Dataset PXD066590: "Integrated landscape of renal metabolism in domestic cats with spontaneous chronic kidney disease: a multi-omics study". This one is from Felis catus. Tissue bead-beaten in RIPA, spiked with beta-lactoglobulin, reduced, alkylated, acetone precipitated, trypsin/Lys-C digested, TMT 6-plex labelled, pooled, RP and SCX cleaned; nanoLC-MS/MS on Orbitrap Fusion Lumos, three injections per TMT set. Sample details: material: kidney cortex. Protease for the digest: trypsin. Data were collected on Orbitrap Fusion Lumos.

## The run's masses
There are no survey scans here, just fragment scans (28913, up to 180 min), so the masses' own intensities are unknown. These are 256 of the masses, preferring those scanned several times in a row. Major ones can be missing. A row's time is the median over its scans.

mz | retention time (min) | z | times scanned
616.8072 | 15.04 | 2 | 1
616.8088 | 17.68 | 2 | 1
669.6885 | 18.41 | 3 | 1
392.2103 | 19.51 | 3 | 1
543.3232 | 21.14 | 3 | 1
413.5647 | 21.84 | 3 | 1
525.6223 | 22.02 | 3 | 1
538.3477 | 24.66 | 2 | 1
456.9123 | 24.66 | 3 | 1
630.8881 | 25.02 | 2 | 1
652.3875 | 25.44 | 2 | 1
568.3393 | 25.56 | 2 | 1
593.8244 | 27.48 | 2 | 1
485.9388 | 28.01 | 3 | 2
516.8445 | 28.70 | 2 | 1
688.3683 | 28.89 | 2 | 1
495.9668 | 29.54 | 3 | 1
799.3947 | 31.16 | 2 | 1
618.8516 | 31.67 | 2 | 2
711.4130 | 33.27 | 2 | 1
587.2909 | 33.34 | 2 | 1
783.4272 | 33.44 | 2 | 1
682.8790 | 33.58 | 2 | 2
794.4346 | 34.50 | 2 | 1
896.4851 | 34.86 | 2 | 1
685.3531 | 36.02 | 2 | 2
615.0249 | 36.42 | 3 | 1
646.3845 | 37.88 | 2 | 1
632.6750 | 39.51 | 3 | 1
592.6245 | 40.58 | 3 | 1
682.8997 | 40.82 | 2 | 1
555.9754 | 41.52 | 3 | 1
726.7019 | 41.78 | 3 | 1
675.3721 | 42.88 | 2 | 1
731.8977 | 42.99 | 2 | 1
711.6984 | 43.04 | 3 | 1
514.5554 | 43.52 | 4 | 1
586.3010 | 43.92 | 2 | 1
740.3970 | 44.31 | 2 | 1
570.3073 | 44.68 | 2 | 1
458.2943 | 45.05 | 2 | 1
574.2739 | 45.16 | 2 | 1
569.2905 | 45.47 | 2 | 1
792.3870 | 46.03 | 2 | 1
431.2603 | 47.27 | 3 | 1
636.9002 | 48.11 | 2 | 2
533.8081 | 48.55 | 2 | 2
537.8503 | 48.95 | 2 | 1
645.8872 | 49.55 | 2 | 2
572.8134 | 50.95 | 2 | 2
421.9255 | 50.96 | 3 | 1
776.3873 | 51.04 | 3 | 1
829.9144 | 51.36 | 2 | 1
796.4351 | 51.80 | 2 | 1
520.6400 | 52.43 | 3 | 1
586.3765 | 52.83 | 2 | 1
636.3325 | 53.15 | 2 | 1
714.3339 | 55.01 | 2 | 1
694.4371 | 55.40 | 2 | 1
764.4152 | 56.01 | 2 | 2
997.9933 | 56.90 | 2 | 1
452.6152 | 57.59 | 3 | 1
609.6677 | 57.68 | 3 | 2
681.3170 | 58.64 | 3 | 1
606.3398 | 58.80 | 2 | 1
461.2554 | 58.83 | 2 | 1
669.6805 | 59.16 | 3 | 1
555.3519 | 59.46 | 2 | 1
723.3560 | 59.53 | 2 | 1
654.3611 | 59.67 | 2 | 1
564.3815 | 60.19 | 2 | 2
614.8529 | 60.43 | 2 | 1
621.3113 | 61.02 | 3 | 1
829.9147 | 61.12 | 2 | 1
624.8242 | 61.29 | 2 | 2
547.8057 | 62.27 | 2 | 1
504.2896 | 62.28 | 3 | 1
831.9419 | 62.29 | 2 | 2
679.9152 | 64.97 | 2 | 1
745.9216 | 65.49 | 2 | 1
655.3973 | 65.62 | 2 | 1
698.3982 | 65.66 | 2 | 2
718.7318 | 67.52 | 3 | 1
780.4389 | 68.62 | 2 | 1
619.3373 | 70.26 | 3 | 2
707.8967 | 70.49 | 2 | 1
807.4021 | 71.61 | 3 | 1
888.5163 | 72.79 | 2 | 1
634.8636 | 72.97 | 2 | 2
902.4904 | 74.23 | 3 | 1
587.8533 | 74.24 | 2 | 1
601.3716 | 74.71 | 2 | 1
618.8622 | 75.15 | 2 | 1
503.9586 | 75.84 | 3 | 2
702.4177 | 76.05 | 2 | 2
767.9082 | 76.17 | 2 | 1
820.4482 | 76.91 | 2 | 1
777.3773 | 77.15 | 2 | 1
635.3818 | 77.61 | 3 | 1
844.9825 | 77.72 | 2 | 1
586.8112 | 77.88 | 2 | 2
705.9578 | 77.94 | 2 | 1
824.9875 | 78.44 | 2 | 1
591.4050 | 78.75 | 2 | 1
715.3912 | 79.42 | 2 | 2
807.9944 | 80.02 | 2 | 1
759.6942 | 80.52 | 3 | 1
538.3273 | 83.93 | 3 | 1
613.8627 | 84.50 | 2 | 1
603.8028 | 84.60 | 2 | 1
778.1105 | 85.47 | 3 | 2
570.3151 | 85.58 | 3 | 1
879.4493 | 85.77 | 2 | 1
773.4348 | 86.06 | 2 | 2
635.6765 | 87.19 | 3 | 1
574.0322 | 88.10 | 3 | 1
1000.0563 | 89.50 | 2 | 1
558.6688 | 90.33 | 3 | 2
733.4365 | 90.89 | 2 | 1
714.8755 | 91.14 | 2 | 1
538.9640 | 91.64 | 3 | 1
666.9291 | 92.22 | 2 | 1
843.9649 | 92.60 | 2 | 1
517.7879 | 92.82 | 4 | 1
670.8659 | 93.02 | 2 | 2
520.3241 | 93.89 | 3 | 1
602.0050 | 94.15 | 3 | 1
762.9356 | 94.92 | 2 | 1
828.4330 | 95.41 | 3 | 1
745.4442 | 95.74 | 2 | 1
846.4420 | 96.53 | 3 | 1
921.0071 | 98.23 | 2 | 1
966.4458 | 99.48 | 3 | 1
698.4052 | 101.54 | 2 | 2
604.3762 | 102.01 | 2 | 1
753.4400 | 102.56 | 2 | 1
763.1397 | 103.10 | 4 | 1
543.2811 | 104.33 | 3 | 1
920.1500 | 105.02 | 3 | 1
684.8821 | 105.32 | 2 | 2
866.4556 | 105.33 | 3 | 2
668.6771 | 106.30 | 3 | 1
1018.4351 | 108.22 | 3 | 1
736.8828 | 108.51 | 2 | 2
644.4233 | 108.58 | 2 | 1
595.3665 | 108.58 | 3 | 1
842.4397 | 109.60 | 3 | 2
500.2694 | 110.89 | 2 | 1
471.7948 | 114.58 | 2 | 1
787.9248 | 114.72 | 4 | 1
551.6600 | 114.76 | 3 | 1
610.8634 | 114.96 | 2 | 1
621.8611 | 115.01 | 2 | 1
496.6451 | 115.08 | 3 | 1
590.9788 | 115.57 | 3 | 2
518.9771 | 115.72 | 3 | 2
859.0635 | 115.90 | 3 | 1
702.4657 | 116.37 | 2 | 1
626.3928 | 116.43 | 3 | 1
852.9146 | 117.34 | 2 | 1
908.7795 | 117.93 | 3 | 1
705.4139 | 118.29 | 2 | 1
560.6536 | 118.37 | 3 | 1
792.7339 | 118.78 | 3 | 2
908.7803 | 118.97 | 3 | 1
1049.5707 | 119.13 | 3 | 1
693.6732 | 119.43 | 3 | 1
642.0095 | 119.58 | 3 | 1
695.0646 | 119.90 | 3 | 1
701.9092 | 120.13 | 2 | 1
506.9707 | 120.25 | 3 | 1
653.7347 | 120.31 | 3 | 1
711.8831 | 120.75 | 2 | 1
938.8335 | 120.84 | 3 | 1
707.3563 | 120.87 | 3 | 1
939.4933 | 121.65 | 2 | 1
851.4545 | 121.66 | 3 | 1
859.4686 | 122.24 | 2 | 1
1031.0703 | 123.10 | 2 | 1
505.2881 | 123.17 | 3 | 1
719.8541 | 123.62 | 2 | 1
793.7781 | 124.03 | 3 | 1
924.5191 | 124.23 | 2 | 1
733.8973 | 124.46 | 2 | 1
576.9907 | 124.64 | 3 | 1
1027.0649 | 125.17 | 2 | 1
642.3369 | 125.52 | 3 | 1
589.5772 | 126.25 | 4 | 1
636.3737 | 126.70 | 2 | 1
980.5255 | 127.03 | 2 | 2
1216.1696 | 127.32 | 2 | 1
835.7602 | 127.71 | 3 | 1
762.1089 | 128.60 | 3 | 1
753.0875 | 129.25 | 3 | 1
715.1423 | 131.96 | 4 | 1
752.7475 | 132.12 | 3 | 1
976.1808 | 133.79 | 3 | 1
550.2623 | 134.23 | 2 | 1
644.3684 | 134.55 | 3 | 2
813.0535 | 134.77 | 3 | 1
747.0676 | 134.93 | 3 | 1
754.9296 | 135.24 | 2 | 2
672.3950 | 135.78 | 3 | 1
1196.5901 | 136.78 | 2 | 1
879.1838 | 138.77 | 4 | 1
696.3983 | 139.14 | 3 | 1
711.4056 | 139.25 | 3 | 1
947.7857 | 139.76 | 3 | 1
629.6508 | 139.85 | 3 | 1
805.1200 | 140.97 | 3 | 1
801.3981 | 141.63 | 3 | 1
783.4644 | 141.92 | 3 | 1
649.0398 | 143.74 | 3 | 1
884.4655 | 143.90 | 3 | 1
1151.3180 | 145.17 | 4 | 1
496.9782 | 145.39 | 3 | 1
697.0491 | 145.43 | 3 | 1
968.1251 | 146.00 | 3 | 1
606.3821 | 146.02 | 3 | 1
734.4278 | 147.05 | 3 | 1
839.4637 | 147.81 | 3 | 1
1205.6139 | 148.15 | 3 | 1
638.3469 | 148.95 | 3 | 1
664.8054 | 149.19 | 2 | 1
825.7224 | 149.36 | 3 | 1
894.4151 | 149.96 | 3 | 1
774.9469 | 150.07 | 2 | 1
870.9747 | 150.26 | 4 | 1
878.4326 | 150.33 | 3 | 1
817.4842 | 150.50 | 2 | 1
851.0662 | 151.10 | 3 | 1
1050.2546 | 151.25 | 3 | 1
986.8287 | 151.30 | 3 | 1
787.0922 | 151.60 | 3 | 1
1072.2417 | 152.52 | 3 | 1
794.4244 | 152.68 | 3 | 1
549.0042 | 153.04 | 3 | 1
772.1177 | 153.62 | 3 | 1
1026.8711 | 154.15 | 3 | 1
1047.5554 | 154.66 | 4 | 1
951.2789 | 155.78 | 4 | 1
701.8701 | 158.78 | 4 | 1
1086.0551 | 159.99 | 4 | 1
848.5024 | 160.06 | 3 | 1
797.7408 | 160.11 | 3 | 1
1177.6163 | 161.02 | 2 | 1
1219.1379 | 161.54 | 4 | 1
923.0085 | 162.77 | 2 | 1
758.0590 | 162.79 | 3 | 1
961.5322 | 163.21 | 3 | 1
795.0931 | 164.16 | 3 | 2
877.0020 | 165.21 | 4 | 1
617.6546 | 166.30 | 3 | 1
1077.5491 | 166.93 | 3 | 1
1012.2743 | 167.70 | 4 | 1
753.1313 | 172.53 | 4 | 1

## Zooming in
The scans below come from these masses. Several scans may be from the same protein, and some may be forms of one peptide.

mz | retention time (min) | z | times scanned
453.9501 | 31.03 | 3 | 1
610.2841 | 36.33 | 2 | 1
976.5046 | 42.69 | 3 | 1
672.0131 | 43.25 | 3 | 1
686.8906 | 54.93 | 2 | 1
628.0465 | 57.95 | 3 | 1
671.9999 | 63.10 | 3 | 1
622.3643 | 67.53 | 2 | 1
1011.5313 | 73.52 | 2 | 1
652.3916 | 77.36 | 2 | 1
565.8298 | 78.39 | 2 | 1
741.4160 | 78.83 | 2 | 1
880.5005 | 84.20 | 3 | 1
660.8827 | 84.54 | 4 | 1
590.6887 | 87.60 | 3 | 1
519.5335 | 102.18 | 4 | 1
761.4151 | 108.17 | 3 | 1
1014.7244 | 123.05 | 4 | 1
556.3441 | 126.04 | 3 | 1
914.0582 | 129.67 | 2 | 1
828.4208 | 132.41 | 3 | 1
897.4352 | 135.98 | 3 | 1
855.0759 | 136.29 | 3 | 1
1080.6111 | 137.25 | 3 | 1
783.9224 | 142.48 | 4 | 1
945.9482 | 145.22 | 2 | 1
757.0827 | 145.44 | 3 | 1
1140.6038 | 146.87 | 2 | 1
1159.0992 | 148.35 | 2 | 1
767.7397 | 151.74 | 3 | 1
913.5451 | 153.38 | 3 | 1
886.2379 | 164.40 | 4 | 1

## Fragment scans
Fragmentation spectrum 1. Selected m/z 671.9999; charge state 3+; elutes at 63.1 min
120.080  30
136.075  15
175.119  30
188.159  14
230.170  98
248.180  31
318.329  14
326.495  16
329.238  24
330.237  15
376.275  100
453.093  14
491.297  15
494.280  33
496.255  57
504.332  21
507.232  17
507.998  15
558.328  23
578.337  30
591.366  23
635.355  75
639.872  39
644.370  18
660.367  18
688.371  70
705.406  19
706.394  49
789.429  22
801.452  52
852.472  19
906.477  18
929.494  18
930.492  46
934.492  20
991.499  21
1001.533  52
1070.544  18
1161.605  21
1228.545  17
Sequence: (tmt)-TVEEIEAC(cam)M(ox)AGSDK(tmt)
Chance of being right: 98%
Source protein: Xaa-Pro dipeptidase (PEPD, A0ABI7X461)
Fragment matches: whole tag = 230.170, y1 = 376.275, y2 = 491.297, y7^2 = 507.232, y3 = 578.337, y4 = 635.355, b4 = 688.371, y5 = 706.394, y6-CH4SO = 789.429, b5 = 801.452, b6 = 930.492, b7 = 1001.533

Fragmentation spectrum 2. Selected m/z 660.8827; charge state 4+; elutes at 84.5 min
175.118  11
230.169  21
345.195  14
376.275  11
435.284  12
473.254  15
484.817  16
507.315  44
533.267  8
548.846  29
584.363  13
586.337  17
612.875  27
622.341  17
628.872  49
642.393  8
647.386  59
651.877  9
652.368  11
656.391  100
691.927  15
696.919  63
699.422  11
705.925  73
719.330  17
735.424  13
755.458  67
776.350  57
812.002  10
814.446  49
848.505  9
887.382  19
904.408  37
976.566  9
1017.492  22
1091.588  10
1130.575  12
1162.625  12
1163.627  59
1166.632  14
Sequence: (tmt)-K(tmt)NPAVQAGSVVLLQGGEETQR with an M+1 precursor
Chance of being right: 90%
Source protein: Xaa-Pro dipeptidase (PEPD, A0ABI7X461)
Fragment matches: y1 = 175.118, whole tag = 230.169, b4^2 = 435.284, b5^2 = 484.817, y4 = 533.267, b6^2 = 548.846, b7^2 = 584.363, b8^2 = 612.875, b9-H2O^2 = 647.386, b9^2 = 656.391, b10-H2O^2 = 696.919, b10^2 = 705.925, y6 = 719.330, b11^2 = 755.458, y7 = 776.350, b12^2 = 812.002, y8-NH3 = 887.382, y8 = 904.408, y9 = 1017.492, y10 = 1130.575

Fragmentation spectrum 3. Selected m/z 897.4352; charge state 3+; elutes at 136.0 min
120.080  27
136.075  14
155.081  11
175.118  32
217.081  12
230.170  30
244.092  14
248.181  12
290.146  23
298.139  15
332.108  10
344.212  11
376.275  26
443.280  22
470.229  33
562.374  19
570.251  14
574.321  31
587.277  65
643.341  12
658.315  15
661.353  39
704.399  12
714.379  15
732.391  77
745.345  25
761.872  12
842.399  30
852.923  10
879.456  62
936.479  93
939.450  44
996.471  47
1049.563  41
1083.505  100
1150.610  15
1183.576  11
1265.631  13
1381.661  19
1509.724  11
Sequence: (tmt)-NVMSAFGLTDDQVSGPPSAPAEDR
Chance of being right: 99%
Source protein: PB1 domain-containing protein (TFG, A0ABI7X9T2)
Fragment matches: imm F = 120.080, int. GP = 155.081, y1 = 175.118, int. TD = 217.081, whole tag = 230.170, int. DQ = 244.092, y2 = 290.146, int. PAE = 298.139, int. TDD = 332.108, b1 = 344.212, b2 = 443.280, y9^2 = 470.229, y5-NH3 = 570.251, b3 = 574.321, y5 = 587.277, b4-H2O = 643.341, y6 = 658.315, b4 = 661.353, a5 = 704.399, b5-H2O = 714.379, b5 = 732.391, y7 = 745.345, y8 = 842.399, b6 = 879.456, b7 = 936.479, y9 = 939.450, y10 = 996.471, b8 = 1049.563, y11 = 1083.505, b9 = 1150.610, b10 = 1265.631

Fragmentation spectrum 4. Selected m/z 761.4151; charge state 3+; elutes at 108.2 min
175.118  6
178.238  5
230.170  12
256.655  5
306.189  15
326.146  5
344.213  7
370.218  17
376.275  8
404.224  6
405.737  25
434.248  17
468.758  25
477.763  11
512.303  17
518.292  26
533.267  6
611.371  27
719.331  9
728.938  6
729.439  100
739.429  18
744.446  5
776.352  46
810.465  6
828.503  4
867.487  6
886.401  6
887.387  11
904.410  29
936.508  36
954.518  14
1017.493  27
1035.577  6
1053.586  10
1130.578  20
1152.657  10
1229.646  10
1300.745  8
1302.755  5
Sequence: (tmt)-NPAVQAGSVVLLQGGEETQR
Chance of being right: 99%
Source protein: Xaa-Pro dipeptidase (PEPD, A0ABI7X461)
Fragment matches: y1 = 175.118, whole tag = 230.170, b1 = 344.213, y3 = 404.224, b3 = 512.303, y4 = 533.267, b4 = 611.371, y6 = 719.331, b5 = 739.429, y7 = 776.352, b6 = 810.465, b7 = 867.487, y8-H2O = 886.401, y8-NH3 = 887.387, y8 = 904.410, b8-H2O = 936.508, b8 = 954.518, y9 = 1017.493, b9-H2O = 1035.577, b9 = 1053.586, y10 = 1130.578, b10 = 1152.657, y11 = 1229.646

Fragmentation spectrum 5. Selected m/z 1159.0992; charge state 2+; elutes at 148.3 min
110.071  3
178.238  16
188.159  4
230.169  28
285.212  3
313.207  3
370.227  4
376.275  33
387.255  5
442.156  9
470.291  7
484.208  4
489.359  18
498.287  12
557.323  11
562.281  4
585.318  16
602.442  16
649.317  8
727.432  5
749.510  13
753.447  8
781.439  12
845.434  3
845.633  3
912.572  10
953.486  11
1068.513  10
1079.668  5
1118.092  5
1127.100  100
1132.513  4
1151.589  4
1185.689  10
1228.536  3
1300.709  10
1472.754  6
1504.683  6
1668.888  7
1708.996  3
Sequence: (tmt)-M(ox)GQSPVGDDC(cam)LYFLLK(tmt)
Chance of being right: 99%
Source protein: Nicotinamide N-methyltransferase (NNMT, A0ABI7ZDY4)
Fragment matches: whole tag = 230.169, b2-CH4SO = 370.227, y1 = 376.275, y2 = 489.359, b3-CH4SO = 498.287, b3 = 562.281, b4-CH4SO = 585.318, y3 = 602.442, b4 = 649.317, y4 = 749.510, b6-CH4SO = 781.439, b6 = 845.434, y5 = 912.572, b8-CH4SO = 953.486, b9-CH4SO = 1068.513, precursor-CH4SO^2 = 1127.100, b9 = 1132.513, y7 = 1185.689, b10-CH4SO = 1228.536, y8 = 1300.709, y10 = 1472.754, b12-CH4SO = 1504.683, y12 = 1668.888

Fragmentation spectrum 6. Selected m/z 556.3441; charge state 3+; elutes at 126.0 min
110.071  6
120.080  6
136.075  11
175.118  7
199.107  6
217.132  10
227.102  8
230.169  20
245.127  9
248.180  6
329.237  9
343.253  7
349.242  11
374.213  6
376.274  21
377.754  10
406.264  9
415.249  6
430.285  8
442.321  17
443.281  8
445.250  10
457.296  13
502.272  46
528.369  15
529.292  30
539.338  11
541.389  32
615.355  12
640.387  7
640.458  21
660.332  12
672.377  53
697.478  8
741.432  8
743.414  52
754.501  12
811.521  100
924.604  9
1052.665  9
Sequence: (tmt)-VLVVGGGIAGLGAAQR
Chance of being right: 99%
Source protein: Amine oxidase domain-containing protein (PAOX, A0ABI7X9X9)
Fragment matches: y1 = 175.118, whole tag = 230.169, b1 = 329.237, y3 = 374.213, b2 = 442.321, y4 = 445.250, y5 = 502.272, b3 = 541.389, y6 = 615.355, b4 = 640.458, y7 = 672.377, b5 = 697.478, y8 = 743.414, b6 = 754.501, b7 = 811.521, b8 = 924.604, b10 = 1052.665

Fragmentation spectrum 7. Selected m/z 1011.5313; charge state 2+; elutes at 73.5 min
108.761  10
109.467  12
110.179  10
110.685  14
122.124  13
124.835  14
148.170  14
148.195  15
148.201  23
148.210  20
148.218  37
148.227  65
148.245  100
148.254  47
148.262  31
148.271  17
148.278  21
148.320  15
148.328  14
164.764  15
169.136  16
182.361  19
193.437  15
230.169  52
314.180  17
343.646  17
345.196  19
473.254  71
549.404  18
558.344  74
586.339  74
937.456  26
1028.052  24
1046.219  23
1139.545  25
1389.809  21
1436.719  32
Sequence: (tmt)-DAGLPLSTTSNEAC(cam)K(tmt)
Chance of being right: 90%
Source protein: Tetratricopeptide repeat protein 38 (TTC38, A0ABI8A2M0)
Fragment matches: whole tag = 230.169, b1 = 345.196, b3 = 473.254, a4 = 558.344, b4 = 586.339, y6 = 937.456, y8 = 1139.545, y11 = 1436.719

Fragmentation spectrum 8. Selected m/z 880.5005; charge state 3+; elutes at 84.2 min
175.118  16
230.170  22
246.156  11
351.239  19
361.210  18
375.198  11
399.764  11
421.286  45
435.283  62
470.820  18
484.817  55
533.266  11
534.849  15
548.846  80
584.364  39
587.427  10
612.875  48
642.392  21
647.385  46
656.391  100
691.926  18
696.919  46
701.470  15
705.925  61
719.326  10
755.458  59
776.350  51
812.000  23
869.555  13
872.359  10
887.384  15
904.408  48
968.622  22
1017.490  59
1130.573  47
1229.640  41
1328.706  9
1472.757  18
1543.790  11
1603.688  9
Compared with scan 4, the neutral mass is about 357.26 Da heavier. Recurring here: that scan's y1, y4, y6, y7, y8, y9, y10 and y11. Moved by the same mass: that scan's b1 to 701.470 (b2 here), b3 to 869.555 (b4 here), b4 to 968.622 (b5 here).
Sequence: (tmt)-K(tmt)NPAVQAGSVVLLQGGEETQR
Chance of being right: 99%
Source protein: Xaa-Pro dipeptidase (PEPD, A0ABI7X461)
Fragment matches: y1 = 175.118, whole tag = 230.170, b2^2 = 351.239, b3^2 = 399.764, b4^2 = 435.283, b5^2 = 484.817, y4 = 533.266, b6^2 = 548.846, b7^2 = 584.364, b1 = 587.427, b8^2 = 612.875, b9-H2O^2 = 647.385, b9^2 = 656.391, b10-H2O^2 = 696.919, b2 = 701.470, b10^2 = 705.925, y6 = 719.326, b11^2 = 755.458, y7 = 776.350, b12^2 = 812.000, b4 = 869.555, y8-NH3 = 887.384, y8 = 904.408, b5 = 968.622, y9 = 1017.490, y10 = 1130.573, y11 = 1229.640, y12 = 1328.706, y14 = 1472.757, y15 = 1543.790

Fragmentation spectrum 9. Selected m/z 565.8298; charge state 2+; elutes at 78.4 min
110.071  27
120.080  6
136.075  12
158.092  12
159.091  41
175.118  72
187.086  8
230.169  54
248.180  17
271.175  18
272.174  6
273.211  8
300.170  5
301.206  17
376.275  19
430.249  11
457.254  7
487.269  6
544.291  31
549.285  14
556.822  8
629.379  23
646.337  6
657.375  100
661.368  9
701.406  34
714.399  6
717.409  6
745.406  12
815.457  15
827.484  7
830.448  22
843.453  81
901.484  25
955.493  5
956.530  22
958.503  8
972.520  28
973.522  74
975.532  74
Sequence: (tmt)-AEGGLWLR
Chance of being right: 99%
Source protein: Cytochrome P450 family 4 subfamily F member 3 (CYP4F3, A0ABI8AG90)
Fragment matches: y1-NH3 = 158.092, imm W = 159.091, y1 = 175.118, whole tag = 230.169, y2-NH3 = 271.175, int. LW-CO = 272.174, a1 = 273.211, int. LW = 300.170, b1 = 301.206, b2 = 430.249, y3-NH3 = 457.254, b3 = 487.269, b4 = 544.291, precursor-H2O^2 = 556.822, a5 = 629.379, b5 = 657.375, y6 = 701.406, a6 = 815.457, y7 = 830.448, b6 = 843.453, b7 = 956.530

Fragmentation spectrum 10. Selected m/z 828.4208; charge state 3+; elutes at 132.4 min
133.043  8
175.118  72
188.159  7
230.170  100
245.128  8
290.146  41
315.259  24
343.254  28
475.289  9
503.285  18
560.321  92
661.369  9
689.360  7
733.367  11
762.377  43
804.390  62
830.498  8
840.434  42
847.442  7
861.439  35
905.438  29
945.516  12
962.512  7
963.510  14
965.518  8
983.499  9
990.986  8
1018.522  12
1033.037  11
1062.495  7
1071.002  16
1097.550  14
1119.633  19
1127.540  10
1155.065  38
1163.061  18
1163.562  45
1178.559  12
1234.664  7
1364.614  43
Sequence: (tmt)-LC(cam)WDTLC(cam)ADK(tmt)PFVEDR
Chance of being right: 99%
Source protein: Lysosomal alpha-mannosidase (MAN2B1, O46432)
Fragment matches: imm C(cam) = 133.043, y1 = 175.118, whole tag = 230.170, int. PF = 245.128, y2 = 290.146, a1 = 315.259, b1 = 343.254, a2 = 475.289, b2 = 503.285, y7^2 = 560.321, a3 = 661.369, b3 = 689.360, y10^2 = 733.367, y6 = 762.377, b4 = 804.390, y12^2 = 840.434, b10^2 = 861.439, b5 = 905.438, b12^2 = 983.499, y14^2 = 990.986, b6 = 1018.522, b13^2 = 1033.037, y15-NH3^2 = 1062.495, y15^2 = 1071.002, b14^2 = 1097.550, y7 = 1119.633, b15^2 = 1155.065, b7 = 1178.559, y8 = 1234.664, b9 = 1364.614

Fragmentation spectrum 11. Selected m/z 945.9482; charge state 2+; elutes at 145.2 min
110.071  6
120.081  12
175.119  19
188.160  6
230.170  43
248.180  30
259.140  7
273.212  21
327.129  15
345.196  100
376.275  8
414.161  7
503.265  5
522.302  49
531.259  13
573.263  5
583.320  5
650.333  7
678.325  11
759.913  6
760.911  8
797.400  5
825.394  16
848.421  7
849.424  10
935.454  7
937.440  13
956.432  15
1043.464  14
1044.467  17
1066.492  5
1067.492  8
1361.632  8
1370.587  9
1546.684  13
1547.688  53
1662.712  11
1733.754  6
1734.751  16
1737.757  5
Sequence: (tmt)-N(deam)GEFFMSPNDFVTR
Chance of being right: 99%
Source protein: EF-hand domain-containing protein (SLC25A13, A0ABI7WB65)
Fragment matches: imm F = 120.081, y1 = 175.119, whole tag = 230.170, y2-NH3 = 259.140, int. PND = 327.129, b1 = 345.196, int. SPND = 414.161, a3 = 503.265, y4 = 522.302, b3 = 531.259, int. PNDFV = 573.263, a4 = 650.333, b4 = 678.325, a5 = 797.400, b5 = 825.394, y7 = 848.421, y8 = 935.454, precursor-NH3^2 = 937.440, b6 = 956.432, b7 = 1043.464, b7+i = 1044.467, y9 = 1066.492, y13 = 1546.684

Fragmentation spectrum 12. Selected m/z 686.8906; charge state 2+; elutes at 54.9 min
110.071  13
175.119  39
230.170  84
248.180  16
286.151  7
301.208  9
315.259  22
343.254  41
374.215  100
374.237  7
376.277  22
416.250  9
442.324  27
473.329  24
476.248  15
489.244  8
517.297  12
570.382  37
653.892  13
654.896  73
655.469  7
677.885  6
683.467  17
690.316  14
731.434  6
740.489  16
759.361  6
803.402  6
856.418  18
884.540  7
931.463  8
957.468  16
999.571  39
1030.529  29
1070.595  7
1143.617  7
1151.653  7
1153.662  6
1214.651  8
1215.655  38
Sequence: (tmt)-IVQIGGSN(deam)AQR
Chance of being right: 99%
Source protein: Tetratricopeptide repeat protein 38 (TTC38, A0ABI8A2M0)
Fragment matches: y1 = 175.119, whole tag = 230.170, y2-NH3 = 286.151, a1 = 315.259, b1 = 343.254, y3 = 374.215, b2 = 442.324, y4 = 489.244, b3 = 570.382, a4 = 655.469, precursor-H2O^2 = 677.885, b4 = 683.467, y7 = 690.316, b5 = 740.489, y8 = 803.402, b7 = 884.540, y9 = 931.463, b8 = 999.571, y10 = 1030.529, b9 = 1070.595

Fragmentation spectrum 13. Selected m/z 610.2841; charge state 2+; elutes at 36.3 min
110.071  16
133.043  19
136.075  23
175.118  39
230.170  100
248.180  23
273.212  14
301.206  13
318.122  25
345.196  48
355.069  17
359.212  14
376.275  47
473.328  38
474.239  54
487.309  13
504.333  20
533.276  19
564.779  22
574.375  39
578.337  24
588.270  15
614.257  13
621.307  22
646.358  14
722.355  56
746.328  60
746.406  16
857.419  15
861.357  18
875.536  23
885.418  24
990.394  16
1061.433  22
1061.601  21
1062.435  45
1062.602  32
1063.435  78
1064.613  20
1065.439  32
Sequence: (tmt)-EDFTYC(cam)R
Chance of being right: 99%
Source protein: Lysosomal alpha-mannosidase (MAN2B1, O46432)
Fragment matches: imm C(cam) = 133.043, imm Y = 136.075, y1 = 175.118, whole tag = 230.170, y2-NH3 = 318.122, b1 = 359.212, b2 = 474.239, b3 = 621.307, b4 = 722.355, y5 = 746.328, a5 = 857.419, y6 = 861.357, b5 = 885.418

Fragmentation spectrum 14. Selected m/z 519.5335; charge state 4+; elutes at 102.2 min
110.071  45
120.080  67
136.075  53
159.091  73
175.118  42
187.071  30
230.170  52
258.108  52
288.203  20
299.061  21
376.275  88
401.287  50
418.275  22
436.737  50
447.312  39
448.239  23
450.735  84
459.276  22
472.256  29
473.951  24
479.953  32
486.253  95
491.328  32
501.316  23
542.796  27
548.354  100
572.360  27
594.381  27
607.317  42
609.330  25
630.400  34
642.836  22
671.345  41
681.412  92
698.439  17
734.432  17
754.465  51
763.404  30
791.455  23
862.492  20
Sequence: (tmt)-HQNPGHALEAGWFLLR
Chance of being right: 99%
Source protein: N-acylglucosamine 2-epimerase (RENBP, A0ABI7VT83)
Fragment matches: imm H = 110.071, imm F = 120.080, imm W = 159.091, y1 = 175.118, whole tag = 230.170, int. EAG = 258.108, y2 = 288.203, y3 = 401.287, b6^2 = 450.735, b7^2 = 486.253, b8^2 = 542.796, y4 = 548.354, b9^2 = 607.317, b3 = 609.330, b10^2 = 642.836, b11^2 = 671.345, y5 = 734.432, b5 = 763.404, y6 = 791.455, y7 = 862.492

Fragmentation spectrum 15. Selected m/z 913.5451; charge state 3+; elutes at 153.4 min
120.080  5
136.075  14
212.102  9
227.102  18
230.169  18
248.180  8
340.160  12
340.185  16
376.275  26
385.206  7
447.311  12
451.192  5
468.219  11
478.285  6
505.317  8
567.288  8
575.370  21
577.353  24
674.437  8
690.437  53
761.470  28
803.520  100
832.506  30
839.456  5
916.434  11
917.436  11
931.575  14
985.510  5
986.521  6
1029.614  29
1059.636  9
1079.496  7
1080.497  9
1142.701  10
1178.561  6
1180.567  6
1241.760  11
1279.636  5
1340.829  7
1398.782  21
Sequence: (tmt)-TFVIIPELVVPNQQVASVQAK(tmt)
Chance of being right: 99%
Source protein: Cadherin domain-containing protein (CDHR2, A0ABI7ZII5)
Fragment matches: imm F = 120.080, int. PN = 212.102, int. PE = 227.102, whole tag = 230.169, int. PNQ = 340.160, int. IPE = 340.185, y1 = 376.275, y2 = 447.311, int. PNQQ = 468.219, b2 = 478.285, int. PNQQV = 567.288, y3 = 575.370, b3 = 577.353, y4 = 674.437, b4 = 690.437, y5 = 761.470, b5 = 803.520, y6 = 832.506, y7 = 931.575, b7 = 1029.614, y8 = 1059.636, b8 = 1142.701, b9 = 1241.760, b10 = 1340.829, y11 = 1398.782

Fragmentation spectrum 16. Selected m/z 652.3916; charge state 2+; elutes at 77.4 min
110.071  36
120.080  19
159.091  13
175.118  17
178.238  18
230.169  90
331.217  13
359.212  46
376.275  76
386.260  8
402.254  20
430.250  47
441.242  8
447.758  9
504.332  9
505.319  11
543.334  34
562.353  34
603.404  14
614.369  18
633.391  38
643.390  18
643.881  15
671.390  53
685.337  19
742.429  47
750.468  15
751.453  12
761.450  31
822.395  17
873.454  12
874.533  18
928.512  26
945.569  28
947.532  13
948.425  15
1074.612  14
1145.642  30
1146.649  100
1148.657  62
Sequence: (tmt)-EALQAWK(tmt)
Chance of being right: 99%
Source protein: N-acylglucosamine 2-epimerase (RENBP, A0ABI7VT83)
Fragment matches: imm W = 159.091, whole tag = 230.169, a1 = 331.217, b1 = 359.212, y1 = 376.275, a2 = 402.254, b2 = 430.250, b3 = 543.334, y2 = 562.353, y3 = 633.391, precursor-H2O^2 = 643.390, precursor-NH3^2 = 643.881, b4 = 671.390, b5 = 742.429, y4 = 761.450, y5 = 874.533, b6 = 928.512, y6 = 945.569

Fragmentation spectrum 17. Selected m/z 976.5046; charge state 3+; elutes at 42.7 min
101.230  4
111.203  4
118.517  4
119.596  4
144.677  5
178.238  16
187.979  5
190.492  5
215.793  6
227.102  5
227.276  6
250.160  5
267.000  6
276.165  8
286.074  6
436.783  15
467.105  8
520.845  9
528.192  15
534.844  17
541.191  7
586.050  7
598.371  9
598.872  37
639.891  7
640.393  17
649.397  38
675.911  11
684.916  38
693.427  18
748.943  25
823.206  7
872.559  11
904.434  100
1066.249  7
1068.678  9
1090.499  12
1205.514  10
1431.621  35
Sequence: (tmt)-K(tmt)TPSPVQTAQPEDADPESSVETR
Chance of being right: 90%
Source protein: Glycophorin-A (GYPA, A0ABI7VSI0)
Fragment matches: int. PE = 227.102, y2 = 276.165, b4^2 = 436.783, int. PEDAD = 528.192, b6^2 = 534.844, b7^2 = 598.872, b8-H2O^2 = 640.393, b8^2 = 649.397, b9-H2O^2 = 675.911, b9^2 = 684.916, b10^2 = 748.943, b4 = 872.559, y8 = 904.434, b6 = 1068.678, y10 = 1090.499, y13 = 1431.621

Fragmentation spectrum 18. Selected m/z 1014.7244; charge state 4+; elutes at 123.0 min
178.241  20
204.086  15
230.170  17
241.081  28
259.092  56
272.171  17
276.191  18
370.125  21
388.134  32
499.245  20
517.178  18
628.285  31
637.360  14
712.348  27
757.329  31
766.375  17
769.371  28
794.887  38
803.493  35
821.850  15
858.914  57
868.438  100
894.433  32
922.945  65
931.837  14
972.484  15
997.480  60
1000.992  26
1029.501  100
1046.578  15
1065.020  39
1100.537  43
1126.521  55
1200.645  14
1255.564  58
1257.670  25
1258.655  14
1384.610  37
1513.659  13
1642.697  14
Sequence: (tmt)-DFGYGVEEEEEEAAAAAGGVGAGAGGGC(cam)GPGGADSSK(tmt)PR with an M+1 precursor
Chance of being right: 99%
Source protein: Ras-related GTP-binding protein (RRAGC, A0ABI8A572)
Fragment matches: whole tag = 230.170, int. EE-H2O = 241.081, int. EE = 259.092, y2 = 272.171, int. EEE-H2O = 370.125, int. EEE = 388.134, int. EEEE = 517.178, b4 = 712.348, y14^2 = 766.375, b5 = 769.371, y15^2 = 794.887, y5 = 803.493, y17^2 = 858.914, b6 = 868.438, y18^2 = 894.433, y19^2 = 922.945, y20^2 = 972.484, b7 = 997.480, y21^2 = 1000.992, y22^2 = 1029.501, y8 = 1046.578, y23^2 = 1065.020, y24^2 = 1100.537, b8 = 1126.521, y10 = 1200.645, b9 = 1255.564, y11 = 1257.670, b10 = 1384.610, b11 = 1513.659, b12 = 1642.697

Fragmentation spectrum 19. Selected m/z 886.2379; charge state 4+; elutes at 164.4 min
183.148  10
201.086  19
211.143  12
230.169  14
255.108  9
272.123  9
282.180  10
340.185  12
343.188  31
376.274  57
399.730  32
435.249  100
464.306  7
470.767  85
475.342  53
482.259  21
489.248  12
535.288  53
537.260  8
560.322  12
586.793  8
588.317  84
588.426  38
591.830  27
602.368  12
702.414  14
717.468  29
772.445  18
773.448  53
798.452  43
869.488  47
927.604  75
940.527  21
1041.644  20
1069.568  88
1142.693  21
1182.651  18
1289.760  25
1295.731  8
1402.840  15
Sequence: (tmt)-DGSVPLAAEILAGGC(cam)AGGSQVIFTNPLEIVK(tmt)
Chance of being right: 99%
Source protein: EF-hand domain-containing protein (SLC25A13, A0ABI7WB65)
Fragment matches: int. PL-CO = 183.148, int. AE = 201.086, int. PL = 211.143, whole tag = 230.169, int. AAE = 272.123, int. PLA = 282.180, int. PLE = 340.185, y1 = 376.274, y6^2 = 464.306, y2 = 475.342, int. PLAAE = 482.259, b3 = 489.248, a4 = 560.322, b4 = 588.317, y3 = 588.426, y4 = 717.468, b6 = 798.452, b7 = 869.488, y6 = 927.604, b8 = 940.527, y7 = 1041.644, b9 = 1069.568, y8 = 1142.693, b10 = 1182.651, y9 = 1289.760, b11 = 1295.731, y10 = 1402.840

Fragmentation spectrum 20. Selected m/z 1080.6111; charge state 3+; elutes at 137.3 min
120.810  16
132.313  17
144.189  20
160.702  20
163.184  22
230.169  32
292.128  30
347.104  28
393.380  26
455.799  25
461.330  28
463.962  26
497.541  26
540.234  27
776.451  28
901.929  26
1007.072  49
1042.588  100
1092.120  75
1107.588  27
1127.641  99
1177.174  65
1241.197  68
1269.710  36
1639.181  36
Sequence: AAYQVAALPK(tmt)GSRVEIEAVAVQGPLTTASL
Chance of being right: 60%
Source protein: 2-iminobutanoate/2-iminopropanoate deaminase (A0ABI7YKF6), if the peptide is right
Fragment matches: whole tag = 230.169, int. YQ = 292.128, b17^2 = 1007.072, b18^2 = 1042.588, b19^2 = 1092.120, b20^2 = 1127.641, b21^2 = 1177.174, b22^2 = 1241.197, b23^2 = 1269.710

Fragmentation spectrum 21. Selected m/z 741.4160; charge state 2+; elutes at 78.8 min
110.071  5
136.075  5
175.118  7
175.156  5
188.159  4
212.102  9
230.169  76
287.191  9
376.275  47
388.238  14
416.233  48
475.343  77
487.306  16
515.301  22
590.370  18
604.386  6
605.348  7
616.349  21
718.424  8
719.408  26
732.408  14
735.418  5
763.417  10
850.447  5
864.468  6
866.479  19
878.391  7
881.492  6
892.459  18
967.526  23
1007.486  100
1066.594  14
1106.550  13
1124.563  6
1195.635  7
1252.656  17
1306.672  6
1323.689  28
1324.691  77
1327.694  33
Sequence: (tmt)-GEVTFEDVK(tmt)
Chance of being right: 99%
Source protein: EF-hand domain-containing protein (SLC25A13, A0ABI7WB65)
Fragment matches: whole tag = 230.169, b1 = 287.191, y1 = 376.275, a2 = 388.238, b2 = 416.233, y2 = 475.343, a3 = 487.306, b3 = 515.301, y3 = 590.370, b4 = 616.349, y4 = 719.408, precursor-H2O^2 = 732.408, a5 = 735.418, b5 = 763.417, a6 = 864.468, y5 = 866.479, b6 = 892.459, y6 = 967.526, b7 = 1007.486, y7 = 1066.594, b8 = 1106.550, y8 = 1195.635

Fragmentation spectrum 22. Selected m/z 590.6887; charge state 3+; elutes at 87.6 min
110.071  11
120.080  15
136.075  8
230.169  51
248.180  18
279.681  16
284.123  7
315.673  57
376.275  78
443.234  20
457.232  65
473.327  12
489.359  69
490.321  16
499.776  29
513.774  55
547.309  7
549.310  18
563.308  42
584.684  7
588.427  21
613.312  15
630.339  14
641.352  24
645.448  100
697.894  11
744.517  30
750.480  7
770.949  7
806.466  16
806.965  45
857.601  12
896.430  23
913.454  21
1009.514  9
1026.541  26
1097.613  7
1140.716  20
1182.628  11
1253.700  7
Sequence: (tmt)-ERDPGELVGVLK(tmt)
Chance of being right: 95%
Source protein: Cadherin domain-containing protein (CDHR2, A0ABI7ZII5)
Fragment matches: whole tag = 230.169, int. PGE = 284.123, b3^2 = 315.673, y1 = 376.275, b6^2 = 457.232, y2 = 489.359, b7^2 = 513.774, b8^2 = 563.308, precursor-H2O^3 = 584.684, y3 = 588.427, b3-NH3 = 613.312, b3 = 630.339, b10^2 = 641.352, y4 = 645.448, b11^2 = 697.894, y5 = 744.517, y6 = 857.601, b6-NH3 = 896.430, b6 = 913.454, b7-NH3 = 1009.514, b7 = 1026.541, y9 = 1140.716, b9 = 1182.628

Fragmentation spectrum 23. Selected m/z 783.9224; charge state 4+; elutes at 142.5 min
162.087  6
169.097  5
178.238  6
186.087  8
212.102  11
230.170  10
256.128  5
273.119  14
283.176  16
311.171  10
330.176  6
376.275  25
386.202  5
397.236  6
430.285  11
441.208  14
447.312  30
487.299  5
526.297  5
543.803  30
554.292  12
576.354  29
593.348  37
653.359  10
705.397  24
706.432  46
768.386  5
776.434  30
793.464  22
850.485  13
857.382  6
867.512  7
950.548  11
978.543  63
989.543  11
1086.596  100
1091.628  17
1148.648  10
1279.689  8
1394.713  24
Sequence: (tmt)-TVYISGQIGMDPASGQLVPGGVAEEAK(tmt)
Chance of being right: 99%
Source protein: 2-iminobutanoate/2-iminopropanoate deaminase (A0ABI7YKF6)
Fragment matches: int. PA = 169.097, int. GQ = 186.087, int. PGG = 212.102, whole tag = 230.170, int. PAS = 256.128, int. SGQ = 273.119, int. VPGG = 311.171, y1 = 376.275, int. ISGQ = 386.202, b2 = 430.285, int. PASGQ = 441.208, y2 = 447.312, y9^2 = 543.803, int. PASGQL = 554.292, y3 = 576.354, b3 = 593.348, y4 = 705.397, b4 = 706.432, y5 = 776.434, b5 = 793.464, b6 = 850.485, a7 = 950.548, b7 = 978.543, y8 = 989.543, y9 = 1086.596, b8 = 1091.628, b9 = 1148.648, b10 = 1279.689, b11 = 1394.713

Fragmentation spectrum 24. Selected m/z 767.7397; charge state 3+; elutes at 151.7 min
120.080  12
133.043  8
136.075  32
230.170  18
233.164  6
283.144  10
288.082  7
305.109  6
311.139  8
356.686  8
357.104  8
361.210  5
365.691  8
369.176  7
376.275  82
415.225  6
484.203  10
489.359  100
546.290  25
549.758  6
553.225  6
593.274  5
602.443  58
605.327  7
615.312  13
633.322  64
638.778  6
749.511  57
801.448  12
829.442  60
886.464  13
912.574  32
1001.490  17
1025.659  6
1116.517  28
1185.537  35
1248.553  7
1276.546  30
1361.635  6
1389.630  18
Against scan 5, the neutral mass is about 15.99 Da lighter. Recurring here: scan 5's y1, y2, y3, y4 and y5. Shifted by that mass: that scan's b3 to 546.290, b4 to 633.322, b6 to 829.442, b9 to 1116.517.
Sequence: (tmt)-MGQSPVGDDC(cam)LYFLLK(tmt)
Chance of being right: 99%
Source protein: Nicotinamide N-methyltransferase (NNMT, A0ABI7ZDY4)
Fragment matches: imm F = 120.080, imm C(cam) = 133.043, imm Y = 136.075, whole tag = 230.170, int. YF-CO = 283.144, int. GDD = 288.082, int. YF = 311.139, b1 = 361.210, int. PVGD = 369.176, y1 = 376.275, int. PVGDD = 484.203, y2 = 489.359, b3 = 546.290, y3 = 602.443, a4 = 605.327, b4-H2O = 615.312, b4 = 633.322, y4 = 749.511, a6 = 801.448, b6 = 829.442, b7 = 886.464, y5 = 912.574, b8 = 1001.490, y6 = 1025.659, b9 = 1116.517, a10 = 1248.553, b10 = 1276.546, a11 = 1361.635, b11 = 1389.630

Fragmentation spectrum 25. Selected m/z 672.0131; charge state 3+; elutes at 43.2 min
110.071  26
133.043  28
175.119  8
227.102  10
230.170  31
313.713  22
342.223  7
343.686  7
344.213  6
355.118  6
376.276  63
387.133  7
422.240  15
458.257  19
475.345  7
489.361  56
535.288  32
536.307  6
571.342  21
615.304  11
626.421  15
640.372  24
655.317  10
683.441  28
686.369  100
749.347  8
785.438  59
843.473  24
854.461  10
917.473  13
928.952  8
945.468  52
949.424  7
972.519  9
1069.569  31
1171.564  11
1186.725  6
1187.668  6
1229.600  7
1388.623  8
Sequence: (tmt)-NNIDVC(cam)PEC(cam)GHLK(tmt)
Chance of being right: 99%
Source protein: Large ribosomal subunit protein bL32m (MRPL32, A0ABI7XCE6)
Fragment matches: imm H = 110.071, imm C(cam) = 133.043, int. PE = 227.102, whole tag = 230.170, y3^2 = 313.713, y4^2 = 342.223, b1 = 344.213, int. C(cam)GH = 355.118, y1 = 376.276, int. C(cam)PE = 387.133, y5^2 = 422.240, b2 = 458.257, y2 = 489.361, y7^2 = 535.288, b3 = 571.342, y8^2 = 615.304, y3 = 626.421, y4 = 683.441, b4 = 686.369, b5 = 785.438, y5 = 843.473, a6 = 917.473, b6 = 945.468, y6 = 972.519, y7 = 1069.569, b8 = 1171.564, y8 = 1229.600, b10 = 1388.623

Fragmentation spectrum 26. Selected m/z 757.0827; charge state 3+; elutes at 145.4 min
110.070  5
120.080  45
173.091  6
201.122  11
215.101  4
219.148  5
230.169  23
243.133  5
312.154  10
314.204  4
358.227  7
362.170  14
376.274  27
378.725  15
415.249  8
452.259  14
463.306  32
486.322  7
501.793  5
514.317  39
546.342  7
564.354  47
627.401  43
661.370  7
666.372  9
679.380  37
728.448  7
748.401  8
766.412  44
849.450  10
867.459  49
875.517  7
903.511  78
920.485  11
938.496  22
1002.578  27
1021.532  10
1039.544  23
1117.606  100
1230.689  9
Sequence: (tmt)-QGVLEFVDITATSDTSK(tmt)
Chance of being right: 99%
Source protein: Glutaredoxin-1 (GLRX, A0ABI7WSP4)
Fragment matches: imm F = 120.080, int. TA = 173.091, int. VD = 215.101, whole tag = 230.169, int. LE = 243.133, b1 = 358.227, int. FVD = 362.170, y1 = 376.274, b2 = 415.249, y2 = 463.306, a3 = 486.322, b3 = 514.317, y3-H2O = 546.342, y3 = 564.354, b4 = 627.401, y4-H2O = 661.370, y4 = 679.380, y5-H2O = 748.401, y5 = 766.412, y6-H2O = 849.450, y6 = 867.459, a6 = 875.517, b6 = 903.511, y7-H2O = 920.485, y7 = 938.496, b7 = 1002.578, y8-H2O = 1021.532, y8 = 1039.544, b8 = 1117.606, b9 = 1230.689

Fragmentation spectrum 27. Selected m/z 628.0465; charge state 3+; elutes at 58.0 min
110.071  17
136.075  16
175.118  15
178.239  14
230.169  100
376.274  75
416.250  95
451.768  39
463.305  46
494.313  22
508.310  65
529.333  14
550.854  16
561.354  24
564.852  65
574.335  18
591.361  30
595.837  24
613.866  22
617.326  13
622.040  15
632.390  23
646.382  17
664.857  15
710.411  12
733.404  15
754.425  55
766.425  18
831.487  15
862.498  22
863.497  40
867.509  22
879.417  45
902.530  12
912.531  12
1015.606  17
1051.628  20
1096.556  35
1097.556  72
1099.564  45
Sequence: (tmt)-K(tmt)EDALLYQSK(tmt)
Chance of being right: 99%
Source protein: LEM domain-containing protein (EMD, A0ABI7VTM4)
Fragment matches: imm Y = 136.075, whole tag = 230.169, y1 = 376.274, b3^2 = 416.250, b4^2 = 451.768, y2 = 463.305, b5^2 = 508.310, b6^2 = 564.852, y3-NH3 = 574.335, y3 = 591.361, precursor-H2O^3 = 622.040, b7^2 = 646.382, b8^2 = 710.411, y4 = 754.425, b3 = 831.487, y5 = 867.509, b4 = 902.530, b5 = 1015.606, y7 = 1051.628

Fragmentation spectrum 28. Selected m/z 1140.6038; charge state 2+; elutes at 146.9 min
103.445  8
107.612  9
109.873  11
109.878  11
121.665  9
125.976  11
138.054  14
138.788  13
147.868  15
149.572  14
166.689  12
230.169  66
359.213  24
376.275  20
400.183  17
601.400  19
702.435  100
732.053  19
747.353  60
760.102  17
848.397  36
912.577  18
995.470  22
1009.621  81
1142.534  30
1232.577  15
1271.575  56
Sequence: (tmt)-EC(cam)LDTFFEPPLPTQK(tmt)
Chance of being right: 99%
Source protein: Amine oxidase domain-containing protein (PAOX, A0ABI7X9X9)
Fragment matches: whole tag = 230.169, b1 = 359.213, y1 = 376.275, y4 = 702.435, b4 = 747.353, b5 = 848.397, y6 = 912.577, b6 = 995.470, y7 = 1009.621, b7 = 1142.534, b8 = 1271.575

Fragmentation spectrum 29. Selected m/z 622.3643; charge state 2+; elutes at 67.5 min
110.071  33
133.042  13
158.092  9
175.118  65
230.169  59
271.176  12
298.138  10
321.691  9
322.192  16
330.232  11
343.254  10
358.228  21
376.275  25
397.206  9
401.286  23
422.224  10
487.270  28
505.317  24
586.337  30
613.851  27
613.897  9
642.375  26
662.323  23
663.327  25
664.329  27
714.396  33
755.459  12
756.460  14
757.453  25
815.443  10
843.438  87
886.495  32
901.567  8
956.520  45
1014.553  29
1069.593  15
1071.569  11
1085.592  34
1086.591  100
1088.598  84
Sequence: (tmt)-QEVQELLR
Chance of being right: 99%
Source protein: Cytochrome P450 family 4 subfamily F member 3 (CYP4F3, A0ABI8AG90)
Fragment matches: y1-NH3 = 158.092, y1 = 175.118, whole tag = 230.169, y2-NH3 = 271.176, a1 = 330.232, b1 = 358.228, y3 = 401.286, b2 = 487.270, b3 = 586.337, precursor-NH3^2 = 613.851, b4 = 714.396, y6 = 757.453, a5 = 815.443, b5 = 843.438, y7 = 886.495, b6 = 956.520

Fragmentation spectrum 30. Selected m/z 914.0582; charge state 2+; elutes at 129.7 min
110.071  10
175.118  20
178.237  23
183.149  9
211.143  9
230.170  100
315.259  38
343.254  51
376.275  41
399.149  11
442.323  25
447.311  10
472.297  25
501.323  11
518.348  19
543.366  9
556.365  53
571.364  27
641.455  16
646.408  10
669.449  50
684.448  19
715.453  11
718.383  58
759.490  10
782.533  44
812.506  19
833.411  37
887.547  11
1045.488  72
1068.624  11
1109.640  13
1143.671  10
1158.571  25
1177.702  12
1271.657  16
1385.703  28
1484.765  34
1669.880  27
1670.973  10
Sequence: (tmt)-LEVLQQQLQAAK(tmt)
Chance of being right: 99%
Source protein: Nuclear mitotic apparatus protein 1 N-terminal hook domain-containing protein (NUMA1, A0ABI8A9V2)
Fragment matches: whole tag = 230.170, a1 = 315.259, b1 = 343.254, y1 = 376.275, y2 = 447.311, b2 = 472.297, y3-NH3 = 501.323, y3 = 518.348, a3 = 543.366, b3 = 571.364, y4 = 646.408, b4 = 684.448, y5 = 759.490, b5 = 812.506, y6 = 887.547, b7 = 1068.624, y8 = 1143.671
Likely also present: (tmt)-IVNLLPDDAVNSATR (2+), giving y1 = 175.118, b2 = 442.323, b3 = 556.365, b4 = 669.449, y7 = 718.383, b5 = 782.533, y8 = 833.411, y10 = 1045.488, b8 = 1109.640, y11 = 1158.571, y12 = 1271.657, y13 = 1385.703, y14 = 1484.765

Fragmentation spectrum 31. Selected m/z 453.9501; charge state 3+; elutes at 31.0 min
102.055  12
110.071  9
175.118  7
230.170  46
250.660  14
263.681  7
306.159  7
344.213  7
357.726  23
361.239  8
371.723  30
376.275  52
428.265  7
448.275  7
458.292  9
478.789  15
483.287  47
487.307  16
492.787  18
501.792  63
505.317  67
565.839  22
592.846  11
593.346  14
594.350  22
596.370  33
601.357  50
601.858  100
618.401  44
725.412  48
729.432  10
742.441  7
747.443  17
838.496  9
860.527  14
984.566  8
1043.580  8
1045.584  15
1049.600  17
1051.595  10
Sequence: (tmt)-NRLELEK(tmt)
Chance of being right: 99%
Source protein: Nicotinamide N-methyltransferase (NNMT, A0ABI7ZDY4)
Fragment matches: imm E = 102.055, whole tag = 230.170, b2^2 = 250.660, b1 = 344.213, b4^2 = 371.723, y1 = 376.275, b5^2 = 428.265, precursor-NH3^3 = 448.275, b2-NH3 = 483.287, y2-H2O = 487.307, b6^2 = 492.787, y2 = 505.317, b3-NH3 = 596.370, y3 = 618.401, b4-NH3 = 725.412, y4-H2O = 729.432, b4 = 742.441, y4 = 747.443, b5-NH3 = 838.496, y5 = 860.527, b6 = 984.566

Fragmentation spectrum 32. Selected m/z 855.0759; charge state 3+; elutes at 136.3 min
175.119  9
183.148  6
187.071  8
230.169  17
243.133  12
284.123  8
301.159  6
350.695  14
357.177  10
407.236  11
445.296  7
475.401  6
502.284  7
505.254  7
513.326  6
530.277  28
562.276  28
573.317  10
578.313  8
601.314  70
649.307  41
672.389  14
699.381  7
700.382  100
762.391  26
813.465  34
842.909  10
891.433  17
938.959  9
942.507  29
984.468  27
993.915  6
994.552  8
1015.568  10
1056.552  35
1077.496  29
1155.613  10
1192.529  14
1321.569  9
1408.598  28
Sequence: (tmt)-DGQAVLENVSEDGEELSGC(cam)LGR
Chance of being right: 99%
Source protein: N-acylglucosamine 2-epimerase (RENBP, A0ABI7VT83)
Fragment matches: y1 = 175.119, int. GE = 187.071, whole tag = 230.169, int. LE = 243.133, int. LEN = 357.177, a3 = 502.284, y4 = 505.254, b3 = 530.277, y5 = 562.276, a4 = 573.317, b4 = 601.314, y6 = 649.307, a5 = 672.389, b5 = 700.382, y7 = 762.391, b6 = 813.465, y8 = 891.433, b7 = 942.507, b8 = 1056.552, y10 = 1077.496, b9 = 1155.613, y11 = 1192.529, y12 = 1321.569, y13 = 1408.598

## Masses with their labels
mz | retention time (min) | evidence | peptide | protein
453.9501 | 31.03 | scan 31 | (tmt)-NRLELEK(tmt) | NNMT
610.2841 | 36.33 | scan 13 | (tmt)-EDFTYC(cam)R | MAN2B1
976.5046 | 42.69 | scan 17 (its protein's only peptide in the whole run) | (tmt)-K(tmt)TPSPVQTAQPEDADPESSVETR | GYPA (rests on one peptide)
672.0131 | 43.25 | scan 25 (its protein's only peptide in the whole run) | (tmt)-NNIDVC(cam)PEC(cam)GHLK(tmt) | MRPL32 (rests on one peptide)
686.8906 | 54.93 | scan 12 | (tmt)-IVQIGGSN(deam)AQR | TTC38
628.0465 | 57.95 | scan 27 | (tmt)-K(tmt)EDALLYQSK(tmt) | EMD
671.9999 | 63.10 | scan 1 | (tmt)-TVEEIEAC(cam)M(ox)AGSDK(tmt) | PEPD
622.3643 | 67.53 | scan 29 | (tmt)-QEVQELLR | CYP4F3
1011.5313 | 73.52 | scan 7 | (tmt)-DAGLPLSTTSNEAC(cam)K(tmt) | TTC38
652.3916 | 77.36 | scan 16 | (tmt)-EALQAWK(tmt) | RENBP
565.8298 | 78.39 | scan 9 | (tmt)-AEGGLWLR | CYP4F3
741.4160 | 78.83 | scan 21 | (tmt)-GEVTFEDVK(tmt) | SLC25A13
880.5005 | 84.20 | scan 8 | (tmt)-K(tmt)NPAVQAGSVVLLQGGEETQR | PEPD
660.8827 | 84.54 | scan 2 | (tmt)-K(tmt)NPAVQAGSVVLLQGGEETQR with an M+1 precursor | PEPD
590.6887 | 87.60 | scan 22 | (tmt)-ERDPGELVGVLK(tmt) | CDHR2
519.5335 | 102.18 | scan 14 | (tmt)-HQNPGHALEAGWFLLR | RENBP
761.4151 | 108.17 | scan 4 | (tmt)-NPAVQAGSVVLLQGGEETQR | PEPD
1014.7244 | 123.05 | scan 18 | (tmt)-DFGYGVEEEEEEAAAAAGGVGAGAGGGC(cam)GPGGADSSK(tmt)PR with an M+1 precursor | RRAGC
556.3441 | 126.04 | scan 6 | (tmt)-VLVVGGGIAGLGAAQR | PAOX
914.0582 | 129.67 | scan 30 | (tmt)-LEVLQQQLQAAK(tmt) | NUMA1
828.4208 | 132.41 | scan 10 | (tmt)-LC(cam)WDTLC(cam)ADK(tmt)PFVEDR | MAN2B1
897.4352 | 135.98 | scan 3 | (tmt)-NVMSAFGLTDDQVSGPPSAPAEDR | TFG
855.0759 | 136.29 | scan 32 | (tmt)-DGQAVLENVSEDGEELSGC(cam)LGR | RENBP
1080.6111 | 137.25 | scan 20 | AAYQVAALPK(tmt)GSRVEIEAVAVQGPLTTASL (uncertain) | 2-iminobutanoate/2-iminopropanoate deaminase (A0ABI7YKF6), if the peptide is right
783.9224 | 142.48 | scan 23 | (tmt)-TVYISGQIGMDPASGQLVPGGVAEEAK(tmt) | 2-iminobutanoate/2-iminopropanoate deaminase (A0ABI7YKF6)
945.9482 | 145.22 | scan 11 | (tmt)-N(deam)GEFFMSPNDFVTR | SLC25A13
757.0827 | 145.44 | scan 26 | (tmt)-QGVLEFVDITATSDTSK(tmt) | GLRX
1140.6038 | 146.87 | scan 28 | (tmt)-EC(cam)LDTFFEPPLPTQK(tmt) | PAOX
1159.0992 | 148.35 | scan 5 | (tmt)-M(ox)GQSPVGDDC(cam)LYFLLK(tmt) | NNMT
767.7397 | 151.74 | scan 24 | (tmt)-MGQSPVGDDC(cam)LYFLLK(tmt) | NNMT
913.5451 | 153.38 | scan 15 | (tmt)-TFVIIPELVVPNQQVASVQAK(tmt) | CDHR2
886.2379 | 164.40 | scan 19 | (tmt)-DGSVPLAAEILAGGC(cam)AGGSQVIFTNPLEIVK(tmt) | SLC25A13

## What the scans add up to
- Scans 1, 2, 4 and 8: 3 peptides of Xaa-Pro dipeptidase (PEPD, A0ABI7X461). These scans cover residues 36-56 and 445-458 of its 467 residues.
- Scans 5, 24 and 31: 2 peptides of Nicotinamide N-methyltransferase (NNMT, A0ABI7ZDY4). These scans cover residues 27-42 and 89-95 of its 263 residues.
- Scans 6 and 28: 2 peptides of Amine oxidase domain-containing protein (PAOX, A0ABI7X9X9). These scans cover residues 17-32 and 295-309 of its 510 residues.
- Scans 7 and 12: 2 peptides of Tetratricopeptide repeat protein 38 (TTC38, A0ABI8A2M0). These scans cover residues 15-29 and 365-375 of its 429 residues.
- Scans 9 and 29: 2 peptides of Cytochrome P450 family 4 subfamily F member 3 (CYP4F3, A0ABI8AG90). These scans cover residues 354-361 and 506-513 of its 522 residues.
- Scans 10 and 13: 2 peptides of Lysosomal alpha-mannosidase (MAN2B1, O46432). These scans cover residues 268-283 and 490-496 of its 1007 residues.
- Scans 11, 19 and 21: 3 peptides of EF-hand domain-containing protein (SLC25A13, A0ABI7WB65). These scans cover residues 46-59, 121-129 and 439-469 of its 691 residues.
- Scans 14, 16 and 32: 3 peptides of N-acylglucosamine 2-epimerase (RENBP, A0ABI7VT83). These scans cover residues 38-44 and 253-290 of its 572 residues.
- Scans 15 and 22: 2 peptides of Cadherin domain-containing protein (CDHR2, A0ABI7ZII5). These scans cover residues 735-746 and 963-983 of its 1337 residues.